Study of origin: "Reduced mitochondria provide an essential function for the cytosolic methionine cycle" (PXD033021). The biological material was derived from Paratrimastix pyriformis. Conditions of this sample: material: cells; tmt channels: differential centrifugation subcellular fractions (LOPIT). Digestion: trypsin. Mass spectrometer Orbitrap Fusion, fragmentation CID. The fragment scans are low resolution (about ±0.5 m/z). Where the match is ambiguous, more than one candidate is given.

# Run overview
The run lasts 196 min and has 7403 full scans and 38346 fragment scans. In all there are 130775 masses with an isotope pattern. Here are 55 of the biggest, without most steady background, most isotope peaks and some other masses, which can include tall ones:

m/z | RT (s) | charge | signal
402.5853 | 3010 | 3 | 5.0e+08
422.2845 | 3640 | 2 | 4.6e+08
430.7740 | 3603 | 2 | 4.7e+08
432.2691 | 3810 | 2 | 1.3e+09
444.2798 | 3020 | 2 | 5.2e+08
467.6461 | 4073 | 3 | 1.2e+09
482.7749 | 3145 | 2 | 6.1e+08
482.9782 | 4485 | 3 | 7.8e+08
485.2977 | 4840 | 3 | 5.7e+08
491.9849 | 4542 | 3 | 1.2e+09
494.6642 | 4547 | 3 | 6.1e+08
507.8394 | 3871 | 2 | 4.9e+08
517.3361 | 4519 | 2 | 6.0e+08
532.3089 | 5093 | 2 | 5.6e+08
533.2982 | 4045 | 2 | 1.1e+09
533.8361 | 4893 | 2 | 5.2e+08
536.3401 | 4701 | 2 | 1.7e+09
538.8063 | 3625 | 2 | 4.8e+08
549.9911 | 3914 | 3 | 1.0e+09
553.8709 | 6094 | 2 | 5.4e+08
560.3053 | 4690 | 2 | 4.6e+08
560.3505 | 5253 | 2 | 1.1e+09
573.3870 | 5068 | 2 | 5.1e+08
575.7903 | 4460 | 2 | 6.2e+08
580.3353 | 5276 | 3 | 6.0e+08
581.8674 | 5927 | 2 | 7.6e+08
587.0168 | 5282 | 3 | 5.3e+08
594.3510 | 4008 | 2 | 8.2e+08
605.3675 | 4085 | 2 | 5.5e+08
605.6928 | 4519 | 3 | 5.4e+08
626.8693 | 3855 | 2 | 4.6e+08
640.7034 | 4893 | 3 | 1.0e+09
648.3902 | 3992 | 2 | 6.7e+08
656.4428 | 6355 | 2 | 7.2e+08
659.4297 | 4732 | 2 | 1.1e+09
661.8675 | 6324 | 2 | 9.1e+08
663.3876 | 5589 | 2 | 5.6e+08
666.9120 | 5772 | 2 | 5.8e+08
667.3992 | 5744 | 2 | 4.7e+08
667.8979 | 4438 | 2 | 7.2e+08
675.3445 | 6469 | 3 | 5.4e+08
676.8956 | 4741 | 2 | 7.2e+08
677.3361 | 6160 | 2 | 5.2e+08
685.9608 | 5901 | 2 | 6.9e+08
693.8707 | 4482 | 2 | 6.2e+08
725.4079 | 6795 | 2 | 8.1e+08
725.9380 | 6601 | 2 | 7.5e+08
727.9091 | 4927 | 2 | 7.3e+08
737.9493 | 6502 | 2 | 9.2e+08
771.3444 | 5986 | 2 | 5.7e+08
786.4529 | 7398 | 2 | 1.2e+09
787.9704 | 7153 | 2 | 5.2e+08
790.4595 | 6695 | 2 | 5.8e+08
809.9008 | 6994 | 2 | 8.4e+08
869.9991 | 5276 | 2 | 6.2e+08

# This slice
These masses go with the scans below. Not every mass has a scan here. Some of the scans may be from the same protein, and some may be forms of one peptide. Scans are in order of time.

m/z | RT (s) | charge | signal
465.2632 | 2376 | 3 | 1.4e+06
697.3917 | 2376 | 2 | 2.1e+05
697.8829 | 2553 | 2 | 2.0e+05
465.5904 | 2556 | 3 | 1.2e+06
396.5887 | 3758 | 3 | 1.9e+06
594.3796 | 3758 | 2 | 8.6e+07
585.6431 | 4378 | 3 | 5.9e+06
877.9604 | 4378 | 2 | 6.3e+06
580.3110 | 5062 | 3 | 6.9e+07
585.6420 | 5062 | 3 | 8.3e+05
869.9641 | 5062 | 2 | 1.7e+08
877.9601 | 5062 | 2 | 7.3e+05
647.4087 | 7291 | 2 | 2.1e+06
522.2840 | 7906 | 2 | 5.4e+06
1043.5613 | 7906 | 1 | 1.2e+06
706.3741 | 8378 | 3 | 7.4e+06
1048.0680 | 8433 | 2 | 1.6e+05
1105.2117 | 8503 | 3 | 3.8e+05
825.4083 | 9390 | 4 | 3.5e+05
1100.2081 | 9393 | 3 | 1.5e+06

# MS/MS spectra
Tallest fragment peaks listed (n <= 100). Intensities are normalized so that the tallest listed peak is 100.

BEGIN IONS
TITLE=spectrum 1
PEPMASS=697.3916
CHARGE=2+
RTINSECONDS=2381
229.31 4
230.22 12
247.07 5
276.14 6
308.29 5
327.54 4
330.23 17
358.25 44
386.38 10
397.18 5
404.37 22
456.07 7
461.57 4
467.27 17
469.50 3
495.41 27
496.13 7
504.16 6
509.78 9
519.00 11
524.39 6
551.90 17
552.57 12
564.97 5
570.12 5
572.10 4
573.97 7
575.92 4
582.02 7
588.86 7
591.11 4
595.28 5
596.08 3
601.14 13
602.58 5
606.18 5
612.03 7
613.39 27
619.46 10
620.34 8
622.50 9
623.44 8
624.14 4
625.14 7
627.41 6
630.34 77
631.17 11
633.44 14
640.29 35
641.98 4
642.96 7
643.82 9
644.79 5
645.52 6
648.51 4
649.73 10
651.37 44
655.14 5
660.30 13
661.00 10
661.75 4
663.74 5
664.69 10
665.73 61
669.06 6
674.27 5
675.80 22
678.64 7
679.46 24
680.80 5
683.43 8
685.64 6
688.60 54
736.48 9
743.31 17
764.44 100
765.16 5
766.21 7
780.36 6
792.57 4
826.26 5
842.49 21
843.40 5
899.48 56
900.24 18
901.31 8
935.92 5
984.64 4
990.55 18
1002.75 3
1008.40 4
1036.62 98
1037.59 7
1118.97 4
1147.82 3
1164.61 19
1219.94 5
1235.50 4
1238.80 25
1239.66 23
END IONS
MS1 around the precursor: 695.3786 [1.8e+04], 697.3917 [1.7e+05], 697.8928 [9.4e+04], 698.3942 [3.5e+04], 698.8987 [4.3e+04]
Candidate peptides:
* (tmt)-QHGVIPEQTR - 99%
Source protein: Beta-alanine synthase (PAPYR_7641, A0ABQ8UCJ0)
Peaks accounted for: y2 at 276.14, a1 at 330.23, b1 at 358.25, y3 at 404.37, a2 at 467.27, b2 at 495.41, y9-H2O 2+ at 509.78, y9 2+ at 519.00, a3 at 524.39, y5-NH3 at 613.39, y5 at 630.34, y5 M+1 at 631.17, b4-H2O at 633.44, b4 at 651.37, parent-H2O 2+ at 688.60, a5 at 736.48, y6 at 743.31, b5 at 764.44, y7 at 842.49, y7 M+1 at 843.40, y8 at 899.48, b7 at 990.55, y9 at 1036.62, y9 M+1 at 1037.59

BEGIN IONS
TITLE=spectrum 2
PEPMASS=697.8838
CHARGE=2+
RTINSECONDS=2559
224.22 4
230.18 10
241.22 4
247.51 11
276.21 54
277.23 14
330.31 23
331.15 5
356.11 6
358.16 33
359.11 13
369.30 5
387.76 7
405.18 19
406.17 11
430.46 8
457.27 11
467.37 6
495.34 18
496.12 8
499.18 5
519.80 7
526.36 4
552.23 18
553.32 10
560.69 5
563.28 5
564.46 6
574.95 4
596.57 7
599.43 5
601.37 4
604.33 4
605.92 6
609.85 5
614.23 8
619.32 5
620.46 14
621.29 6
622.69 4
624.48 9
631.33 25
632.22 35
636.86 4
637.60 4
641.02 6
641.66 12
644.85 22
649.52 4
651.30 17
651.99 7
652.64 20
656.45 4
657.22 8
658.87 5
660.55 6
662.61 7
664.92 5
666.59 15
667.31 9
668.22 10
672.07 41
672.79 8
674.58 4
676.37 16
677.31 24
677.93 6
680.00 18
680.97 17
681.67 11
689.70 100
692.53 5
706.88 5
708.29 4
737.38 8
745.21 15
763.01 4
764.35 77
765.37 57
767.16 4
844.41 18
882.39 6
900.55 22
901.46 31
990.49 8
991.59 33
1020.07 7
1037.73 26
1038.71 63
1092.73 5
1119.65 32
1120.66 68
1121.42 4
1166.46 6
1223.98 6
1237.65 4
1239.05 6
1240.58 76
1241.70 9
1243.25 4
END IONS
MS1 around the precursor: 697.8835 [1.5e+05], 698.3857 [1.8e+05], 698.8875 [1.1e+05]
Relative to scan 1, the neutral mass is about 0.98 Da heavier. Shared peaks include scan 1's b1, b2, b4, b5, b7 and y2.
Candidate peptides:
* (tmt)-QHGVIPEQ(deam)TR - 98%
Source protein: Beta-alanine synthase (PAPYR_7641, A0ABQ8UCJ0)
Peaks accounted for: y2 at 276.21, a1 at 330.31, b1 at 358.16, y3 at 405.18, a2 at 467.37, b2 at 495.34, b3 at 552.23, y5-NH3 at 614.23, y5 at 631.33, b4 at 651.30, b5 at 764.35, y8 at 900.55, b7 at 990.49, b8 at 1119.65

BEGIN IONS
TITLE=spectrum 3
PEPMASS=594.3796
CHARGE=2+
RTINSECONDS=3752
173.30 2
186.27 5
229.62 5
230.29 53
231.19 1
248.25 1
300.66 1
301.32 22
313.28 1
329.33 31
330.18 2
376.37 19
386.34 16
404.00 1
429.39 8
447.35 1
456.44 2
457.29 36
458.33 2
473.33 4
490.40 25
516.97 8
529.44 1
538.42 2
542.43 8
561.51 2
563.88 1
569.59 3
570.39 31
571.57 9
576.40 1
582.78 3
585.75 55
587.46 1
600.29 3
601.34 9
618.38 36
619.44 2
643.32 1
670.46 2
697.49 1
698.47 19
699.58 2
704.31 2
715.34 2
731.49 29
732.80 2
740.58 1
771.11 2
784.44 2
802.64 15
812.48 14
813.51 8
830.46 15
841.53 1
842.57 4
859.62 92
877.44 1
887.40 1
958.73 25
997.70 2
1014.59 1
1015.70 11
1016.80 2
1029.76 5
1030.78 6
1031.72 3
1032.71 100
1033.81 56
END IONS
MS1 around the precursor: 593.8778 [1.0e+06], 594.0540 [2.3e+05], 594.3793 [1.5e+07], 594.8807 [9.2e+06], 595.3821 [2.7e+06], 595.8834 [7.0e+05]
Candidate peptides:
* (tmt)-VGAIQNK(tmt) - 99%
Source protein: Beta-alanine synthase (PAPYR_7641, A0ABQ8UCJ0)
Peaks accounted for: a1 at 301.32, b1 at 329.33, y1 at 376.37, b2 at 386.34, a3 at 429.39, b3 at 457.29, b3 M+1 at 458.33, y2-NH3 at 473.33, y2 at 490.40, a4 at 542.43, b4 at 570.39, b4 M+1 at 571.57, parent-H2O 2+ at 585.75, y3-NH3 at 601.34, y3 at 618.38, y3 M+1 at 619.44, a5 at 670.46, b5 at 698.47, b5 M+1 at 699.58, y4 at 731.49, y5 at 802.64, b6 at 812.48, b6 M+1 at 813.51, y6-NH3 at 842.57, y6 at 859.62

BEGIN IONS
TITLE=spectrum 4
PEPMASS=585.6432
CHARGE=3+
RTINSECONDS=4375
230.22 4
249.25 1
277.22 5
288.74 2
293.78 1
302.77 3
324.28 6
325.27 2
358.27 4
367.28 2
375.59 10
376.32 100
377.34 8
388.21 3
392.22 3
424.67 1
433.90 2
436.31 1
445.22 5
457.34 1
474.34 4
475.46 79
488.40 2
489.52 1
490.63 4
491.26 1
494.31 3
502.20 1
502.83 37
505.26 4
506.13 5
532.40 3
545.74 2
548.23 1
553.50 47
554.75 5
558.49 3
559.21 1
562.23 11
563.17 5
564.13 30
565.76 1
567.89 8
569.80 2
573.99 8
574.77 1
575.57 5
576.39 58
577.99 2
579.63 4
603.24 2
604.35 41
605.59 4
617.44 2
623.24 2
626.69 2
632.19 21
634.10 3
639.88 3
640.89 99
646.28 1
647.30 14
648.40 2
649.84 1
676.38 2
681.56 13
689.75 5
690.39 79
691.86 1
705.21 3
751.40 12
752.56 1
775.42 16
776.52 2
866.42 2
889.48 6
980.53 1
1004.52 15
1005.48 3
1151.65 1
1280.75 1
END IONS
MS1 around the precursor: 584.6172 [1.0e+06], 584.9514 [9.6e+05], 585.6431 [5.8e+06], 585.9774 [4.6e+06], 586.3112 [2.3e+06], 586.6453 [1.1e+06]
Candidate peptides:
* (tmt)-QM(ox)AAQNDFEVK(tmt) - 99%
Source protein: Beta-alanine synthase (PAPYR_7641, A0ABQ8UCJ0)
Peaks accounted for: y3 2+ at 302.77, y1 at 376.32, y1 M+1 at 377.34, b5 2+ at 388.21, b6 2+ at 445.22, y2 at 475.46, b7 2+ at 502.83, b2 at 505.26, y7 2+ at 554.75, b3 or b8 2+ at 576.39, y3 at 604.35, b9-H2O 2+ or b9-NH3 2+ at 632.19, b9 2+ at 640.89, b4 at 647.30, b4 M+1 at 648.40, b10-H2O 2+ at 681.56, b10 2+ at 690.39, y4 at 751.40, y4 M+1 at 752.56, b5 at 775.42, b5 M+1 at 776.52, y5 at 866.42, b6 at 889.48, y6 at 980.53, b7 at 1004.52, b7 M+1 at 1005.48

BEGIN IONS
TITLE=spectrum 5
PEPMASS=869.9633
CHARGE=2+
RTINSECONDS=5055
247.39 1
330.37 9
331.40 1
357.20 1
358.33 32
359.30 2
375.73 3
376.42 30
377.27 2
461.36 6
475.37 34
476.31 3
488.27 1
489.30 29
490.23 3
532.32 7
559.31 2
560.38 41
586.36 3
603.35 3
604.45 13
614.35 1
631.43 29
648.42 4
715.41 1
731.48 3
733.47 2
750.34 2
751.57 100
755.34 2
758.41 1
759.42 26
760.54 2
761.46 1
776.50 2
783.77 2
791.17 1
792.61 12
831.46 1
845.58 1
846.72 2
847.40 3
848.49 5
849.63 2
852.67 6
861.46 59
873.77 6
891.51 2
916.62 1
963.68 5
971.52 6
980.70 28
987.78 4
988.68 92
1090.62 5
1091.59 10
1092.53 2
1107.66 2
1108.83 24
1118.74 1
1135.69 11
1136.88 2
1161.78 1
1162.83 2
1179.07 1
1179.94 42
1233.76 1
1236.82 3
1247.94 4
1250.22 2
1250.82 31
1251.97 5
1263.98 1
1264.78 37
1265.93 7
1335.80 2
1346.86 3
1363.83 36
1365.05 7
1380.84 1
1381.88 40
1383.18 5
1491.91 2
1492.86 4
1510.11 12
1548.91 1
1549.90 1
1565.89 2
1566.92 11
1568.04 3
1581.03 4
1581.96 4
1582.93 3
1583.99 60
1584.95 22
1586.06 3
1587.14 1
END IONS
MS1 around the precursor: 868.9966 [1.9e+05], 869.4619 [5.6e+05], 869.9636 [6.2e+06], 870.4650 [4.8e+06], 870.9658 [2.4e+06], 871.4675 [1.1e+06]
Relative to scan 4, this peptide measures about 16.00 Da lighter. Shared peaks include scan 4's y1, y2, y3, y4 and y6. Shifted by that mass: scan 4's b2 to 489.30, b4 to 631.43, b5 to 759.42, b6 to 873.77, b7 to 988.68.
Candidate peptides:
* (tmt)-QMAAQNDFEVK(tmt) - 99%
Source protein: Beta-alanine synthase (PAPYR_7641, A0ABQ8UCJ0)
Peaks accounted for: a1 at 330.37, b1 at 358.33, y1 at 376.42, y1 M+1 at 377.27, a2 at 461.36, y2 at 475.37, y2 M+1 at 476.31, b2 at 489.30, b2 M+1 at 490.23, a3 at 532.32, b3 at 560.38, a4 at 603.35, y3 at 604.45, b4 at 631.43, a5 at 731.48, y4-H2O at 733.47, y4 at 751.57, b5 at 759.42, b5 M+1 at 760.54, y5-H2O at 848.49, b6 at 873.77, y6-NH3 at 963.68, b7-NH3 at 971.52, y6 at 980.70, b7 at 988.68, y7-H2O at 1090.62, y7-NH3 at 1091.59, y7-NH3 M+1 at 1092.53, y7 at 1108.83, b8 at 1135.69, b8 M+1 at 1136.88, y8 at 1179.94, a9 at 1236.82, y9 at 1250.82, y9 M+1 at 1251.97, b9 at 1264.78, b9 M+1 at 1265.93, b10-NH3 at 1346.86, b10 at 1363.83, y10 at 1381.88

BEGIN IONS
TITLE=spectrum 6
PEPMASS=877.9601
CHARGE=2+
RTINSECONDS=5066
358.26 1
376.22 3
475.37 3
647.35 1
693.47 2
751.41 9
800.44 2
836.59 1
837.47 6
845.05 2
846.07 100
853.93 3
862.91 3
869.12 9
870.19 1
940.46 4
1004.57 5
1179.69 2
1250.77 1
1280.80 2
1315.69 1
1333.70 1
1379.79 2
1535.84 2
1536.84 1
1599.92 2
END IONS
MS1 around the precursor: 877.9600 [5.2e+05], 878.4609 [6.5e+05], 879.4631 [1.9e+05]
Same neutral mass as scan 4, at another charge, but 12 min later. The peaks in common include that scan's b4, b7, y1, y2 and y4.
Candidate peptides:
* (tmt)-QM(ox)AAQNDFEVK(tmt) - 99%
Source protein: Beta-alanine synthase (PAPYR_7641, A0ABQ8UCJ0)
Peaks accounted for: y1 at 376.22, y2 at 475.37, b4 at 647.35, y4 at 751.41, parent-H2O 2+ at 869.12, b7 at 1004.57

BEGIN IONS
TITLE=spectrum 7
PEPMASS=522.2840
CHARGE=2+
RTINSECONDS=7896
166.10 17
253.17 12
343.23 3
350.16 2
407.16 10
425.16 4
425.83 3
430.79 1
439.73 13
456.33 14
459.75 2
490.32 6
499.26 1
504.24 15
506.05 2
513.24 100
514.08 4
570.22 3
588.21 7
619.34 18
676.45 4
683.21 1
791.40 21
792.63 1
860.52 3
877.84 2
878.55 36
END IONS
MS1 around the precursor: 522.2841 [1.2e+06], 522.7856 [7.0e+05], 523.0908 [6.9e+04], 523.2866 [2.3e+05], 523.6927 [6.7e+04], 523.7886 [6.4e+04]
Candidate peptides:
* (tmt)-ILYGDSF - 99%
Source protein: Beta-alanine synthase (PAPYR_7641, A0ABQ8UCJ0)
Peaks accounted for: y1 at 166.10, y2 at 253.17, b1 at 343.23, y3-H2O at 350.16, y4-H2O at 407.16, y4 at 425.16, b2 at 456.33, parent-H2O 2+ at 513.24, y5-H2O at 570.22, y5 at 588.21, b3 at 619.34, b4 at 676.45, b5 at 791.40, b6-H2O at 860.52, b6 at 878.55

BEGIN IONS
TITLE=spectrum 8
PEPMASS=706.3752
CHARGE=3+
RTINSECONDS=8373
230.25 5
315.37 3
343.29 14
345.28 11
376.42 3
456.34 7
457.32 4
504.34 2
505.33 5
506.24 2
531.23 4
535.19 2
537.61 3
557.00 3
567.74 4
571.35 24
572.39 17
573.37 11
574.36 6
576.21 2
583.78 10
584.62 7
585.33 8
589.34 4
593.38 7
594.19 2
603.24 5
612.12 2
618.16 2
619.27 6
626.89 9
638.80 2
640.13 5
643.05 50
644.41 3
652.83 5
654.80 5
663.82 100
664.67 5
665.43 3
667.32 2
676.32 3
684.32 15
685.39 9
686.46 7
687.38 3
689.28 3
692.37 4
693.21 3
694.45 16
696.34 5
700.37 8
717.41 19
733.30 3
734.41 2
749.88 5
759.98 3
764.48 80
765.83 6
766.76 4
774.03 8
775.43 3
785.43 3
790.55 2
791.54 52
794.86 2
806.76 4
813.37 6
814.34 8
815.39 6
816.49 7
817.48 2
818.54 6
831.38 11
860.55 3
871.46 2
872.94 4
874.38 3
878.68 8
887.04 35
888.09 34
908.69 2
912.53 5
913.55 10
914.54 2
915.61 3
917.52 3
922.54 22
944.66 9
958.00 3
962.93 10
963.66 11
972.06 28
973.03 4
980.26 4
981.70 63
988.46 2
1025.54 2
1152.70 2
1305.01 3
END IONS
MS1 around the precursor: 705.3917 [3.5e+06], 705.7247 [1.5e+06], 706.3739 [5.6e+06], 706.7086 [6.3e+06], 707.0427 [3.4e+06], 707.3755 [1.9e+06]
Candidate peptides: none found

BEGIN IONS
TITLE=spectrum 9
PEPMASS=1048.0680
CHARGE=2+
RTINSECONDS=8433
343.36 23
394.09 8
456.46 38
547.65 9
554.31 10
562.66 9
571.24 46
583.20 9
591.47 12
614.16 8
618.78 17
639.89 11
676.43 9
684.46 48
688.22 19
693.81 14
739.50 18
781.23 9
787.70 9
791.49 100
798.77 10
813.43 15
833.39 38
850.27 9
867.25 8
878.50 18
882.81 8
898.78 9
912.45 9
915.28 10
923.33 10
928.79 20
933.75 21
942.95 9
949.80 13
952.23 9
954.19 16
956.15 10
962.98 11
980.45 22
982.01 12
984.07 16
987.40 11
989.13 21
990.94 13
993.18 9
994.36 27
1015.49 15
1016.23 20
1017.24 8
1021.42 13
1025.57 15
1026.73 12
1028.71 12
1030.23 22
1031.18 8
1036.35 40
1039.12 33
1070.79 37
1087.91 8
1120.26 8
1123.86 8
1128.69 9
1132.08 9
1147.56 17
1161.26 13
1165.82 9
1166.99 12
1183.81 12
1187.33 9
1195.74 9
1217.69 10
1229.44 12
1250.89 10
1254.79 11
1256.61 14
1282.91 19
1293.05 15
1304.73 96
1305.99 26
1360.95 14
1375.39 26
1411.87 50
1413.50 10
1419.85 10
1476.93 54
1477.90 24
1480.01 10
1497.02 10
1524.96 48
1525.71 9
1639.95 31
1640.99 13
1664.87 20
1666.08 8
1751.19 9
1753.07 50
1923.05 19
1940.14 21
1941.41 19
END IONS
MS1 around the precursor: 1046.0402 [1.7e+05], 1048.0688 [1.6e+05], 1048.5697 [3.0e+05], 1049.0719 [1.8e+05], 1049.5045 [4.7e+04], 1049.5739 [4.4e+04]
Against scan 7, the neutral mass is about 1051.57 Da heavier. The peaks in common include scan 7's b1, b2, b4, b5 and b6. Shifted by that mass: that scan's y1 to 1217.69 (y11 here), y2 to 1304.73 (y12 here), y4 to 1476.93 (y14 here), y5 to 1639.95 (y15 here).
Candidate peptides:
* (tmt)-ILYGDSFSAVEIPEAVR - 99%
Source protein: Beta-alanine synthase (PAPYR_7641, A0ABQ8UCJ0)
Peaks accounted for: b1 at 343.36, b2 at 456.46, y5 at 571.24, a3 at 591.47, b4 at 676.43, y6 at 684.46, b5 at 791.49, y7 at 813.43, b6 at 878.50, y8 at 912.45, b7 at 1025.57, b7 M+1 at 1026.73, parent-H2O 2+ at 1039.12, y10 at 1070.79, b9-H2O at 1165.82, b9 at 1183.81, y11 at 1217.69, b10 at 1282.91, y12 at 1304.73, b11 at 1411.87, y13 at 1419.85, y14 at 1476.93, y14 M+1 at 1477.90, b12 at 1524.96, y15 at 1639.95, y15 M+1 at 1640.99, b14 at 1751.19, y16 at 1753.07

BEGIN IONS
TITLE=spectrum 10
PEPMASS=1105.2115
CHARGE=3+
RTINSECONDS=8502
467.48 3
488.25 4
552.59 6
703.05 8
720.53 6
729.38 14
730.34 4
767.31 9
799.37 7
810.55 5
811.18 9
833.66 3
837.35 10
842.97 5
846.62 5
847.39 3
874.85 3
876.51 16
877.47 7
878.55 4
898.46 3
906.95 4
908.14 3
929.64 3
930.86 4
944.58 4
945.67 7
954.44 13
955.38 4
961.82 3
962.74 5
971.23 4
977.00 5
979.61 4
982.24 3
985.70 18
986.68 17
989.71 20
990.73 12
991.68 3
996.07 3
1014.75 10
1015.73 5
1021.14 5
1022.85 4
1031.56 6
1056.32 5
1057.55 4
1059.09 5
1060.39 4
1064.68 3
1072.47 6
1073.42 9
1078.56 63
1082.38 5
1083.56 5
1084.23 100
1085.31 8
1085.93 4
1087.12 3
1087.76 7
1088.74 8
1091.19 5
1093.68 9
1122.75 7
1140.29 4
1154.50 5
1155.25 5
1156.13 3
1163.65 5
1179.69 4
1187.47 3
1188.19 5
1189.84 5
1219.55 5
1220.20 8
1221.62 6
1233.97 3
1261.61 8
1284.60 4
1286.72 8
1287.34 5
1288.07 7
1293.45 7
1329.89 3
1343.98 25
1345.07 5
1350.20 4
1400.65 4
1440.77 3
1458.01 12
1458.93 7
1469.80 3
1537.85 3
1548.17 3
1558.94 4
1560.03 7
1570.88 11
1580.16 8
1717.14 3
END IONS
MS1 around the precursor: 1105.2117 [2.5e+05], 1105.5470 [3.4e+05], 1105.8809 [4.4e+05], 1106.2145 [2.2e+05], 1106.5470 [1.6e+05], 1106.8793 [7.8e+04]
Candidate peptides:
* (tmt)-ERYPWC(cam)EM(ox)AESATNGPTVLFLQELAR - 99%
Source protein: Beta-alanine synthase (PAPYR_7641, A0ABQ8UCJ0)
Peaks accounted for: y4 at 488.25, y6 or y13 2+ at 729.38, y7 at 876.51, y7 M+1 at 877.47, b5-NH3 at 944.58, y8 at 989.71, y8 M+1 at 990.73, b15 2+ at 1014.75, y9 at 1088.74, a6 at 1093.68, y10 at 1189.84, y11 at 1286.72, y12 at 1343.98, y12 M+1 at 1345.07, y13 at 1458.01, y13 M+1 at 1458.93, y14 at 1558.94, y16 at 1717.14

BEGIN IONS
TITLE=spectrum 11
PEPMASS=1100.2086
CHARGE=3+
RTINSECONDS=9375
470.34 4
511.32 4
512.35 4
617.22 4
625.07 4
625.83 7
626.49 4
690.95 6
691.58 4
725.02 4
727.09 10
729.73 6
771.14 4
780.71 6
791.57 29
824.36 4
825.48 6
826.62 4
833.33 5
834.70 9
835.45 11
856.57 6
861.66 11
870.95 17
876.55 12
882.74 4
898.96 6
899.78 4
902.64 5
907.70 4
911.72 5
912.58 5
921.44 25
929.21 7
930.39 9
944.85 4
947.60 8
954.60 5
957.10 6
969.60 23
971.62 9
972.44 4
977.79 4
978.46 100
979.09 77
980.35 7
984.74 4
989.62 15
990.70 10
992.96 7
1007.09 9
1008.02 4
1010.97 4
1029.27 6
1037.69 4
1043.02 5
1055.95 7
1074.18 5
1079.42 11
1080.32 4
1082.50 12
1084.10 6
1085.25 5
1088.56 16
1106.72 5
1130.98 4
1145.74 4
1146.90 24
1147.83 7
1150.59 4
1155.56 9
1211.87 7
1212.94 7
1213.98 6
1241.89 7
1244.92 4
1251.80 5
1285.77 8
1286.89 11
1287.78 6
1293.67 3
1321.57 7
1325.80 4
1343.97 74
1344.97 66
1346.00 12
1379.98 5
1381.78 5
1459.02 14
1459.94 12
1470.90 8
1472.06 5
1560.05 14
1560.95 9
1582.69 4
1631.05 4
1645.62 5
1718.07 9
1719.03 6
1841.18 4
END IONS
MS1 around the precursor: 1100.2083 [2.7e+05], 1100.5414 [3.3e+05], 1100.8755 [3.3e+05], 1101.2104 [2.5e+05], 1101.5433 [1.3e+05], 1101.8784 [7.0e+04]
Relative to scan 10, this peptide measures about 15.01 Da lighter. The peaks in common include that scan's y7, y8, y9, y11 and y12. Shifted by that mass, divided by the ion's charge: scan 10's b15 2+ to 1007.09.
Candidate peptides:
* (tmt)-ERYPWC(cam)EMAESATN(deam)GPTVLFLQELAR - 90%
Source protein: Beta-alanine synthase (PAPYR_7641, A0ABQ8UCJ0)
Peaks accounted for: b9 2+ at 727.09, y14 2+ at 780.71, b10 2+ at 791.57, y7 at 876.55, b14-H2O 2+ at 969.60, y8-H2O at 971.62, y8-H2O M+1 at 972.44, b14 2+ at 978.46, y8 at 989.62, y8 M+1 at 990.70, b15 2+ at 1007.09, y9 at 1088.56, b18-H2O 2+ at 1146.90, b18 2+ at 1155.56, b20 2+ at 1285.77, y11 at 1286.89, y11 M+1 at 1287.78, y12 at 1343.97, y12 M+1 at 1344.97, b8 at 1381.78, y13 at 1459.02, y13 M+1 at 1459.94, y14 at 1560.05, y14 M+1 at 1560.95, y15 at 1631.05, y16 at 1718.07, y16 M+1 at 1719.03

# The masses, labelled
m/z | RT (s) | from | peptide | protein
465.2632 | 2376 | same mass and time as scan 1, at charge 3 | (tmt)-QHGVIPEQTR | Beta-alanine synthase (A0ABQ8UCJ0)
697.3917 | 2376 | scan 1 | (tmt)-QHGVIPEQTR | Beta-alanine synthase (A0ABQ8UCJ0)
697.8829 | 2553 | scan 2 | (tmt)-QHGVIPEQ(deam)TR | Beta-alanine synthase (A0ABQ8UCJ0)
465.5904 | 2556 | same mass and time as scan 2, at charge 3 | (tmt)-QHGVIPEQ(deam)TR | Beta-alanine synthase (A0ABQ8UCJ0)
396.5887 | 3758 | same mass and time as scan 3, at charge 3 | (tmt)-VGAIQNK(tmt) | Beta-alanine synthase (A0ABQ8UCJ0)
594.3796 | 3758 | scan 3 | (tmt)-VGAIQNK(tmt) | Beta-alanine synthase (A0ABQ8UCJ0)
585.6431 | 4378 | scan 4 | (tmt)-QM(ox)AAQNDFEVK(tmt) | Beta-alanine synthase (A0ABQ8UCJ0)
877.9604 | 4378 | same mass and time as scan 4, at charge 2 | (tmt)-QM(ox)AAQNDFEVK(tmt) | Beta-alanine synthase (A0ABQ8UCJ0)
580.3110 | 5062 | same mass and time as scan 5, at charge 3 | (tmt)-QMAAQNDFEVK(tmt) | Beta-alanine synthase (A0ABQ8UCJ0)
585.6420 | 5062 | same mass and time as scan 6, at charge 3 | (tmt)-QM(ox)AAQNDFEVK(tmt) | Beta-alanine synthase (A0ABQ8UCJ0)
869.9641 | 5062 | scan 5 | (tmt)-QMAAQNDFEVK(tmt) | Beta-alanine synthase (A0ABQ8UCJ0)
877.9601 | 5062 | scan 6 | (tmt)-QM(ox)AAQNDFEVK(tmt) | Beta-alanine synthase (A0ABQ8UCJ0)
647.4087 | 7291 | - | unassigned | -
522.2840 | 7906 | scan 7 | (tmt)-ILYGDSF | Beta-alanine synthase (A0ABQ8UCJ0)
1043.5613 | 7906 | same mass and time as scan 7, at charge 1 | (tmt)-ILYGDSF | Beta-alanine synthase (A0ABQ8UCJ0)
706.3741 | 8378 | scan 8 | unassigned | -
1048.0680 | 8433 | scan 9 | (tmt)-ILYGDSFSAVEIPEAVR | Beta-alanine synthase (A0ABQ8UCJ0)
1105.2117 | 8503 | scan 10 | (tmt)-ERYPWC(cam)EM(ox)AESATNGPTVLFLQELAR | Beta-alanine synthase (A0ABQ8UCJ0)
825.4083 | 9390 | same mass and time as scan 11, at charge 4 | (tmt)-ERYPWC(cam)EMAESATN(deam)GPTVLFLQELAR | Beta-alanine synthase (A0ABQ8UCJ0)
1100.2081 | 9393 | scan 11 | (tmt)-ERYPWC(cam)EMAESATN(deam)GPTVLFLQELAR | Beta-alanine synthase (A0ABQ8UCJ0)

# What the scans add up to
- Scans 1, 2, 3, 4, 5, 6, 7, 9, 10 and 11: 6 peptides of Beta-alanine synthase (PAPYR_7641, A0ABQ8UCJ0). These scans cover residues 30-57, 61-70, 77-83 and 134-159 of its 410 residues.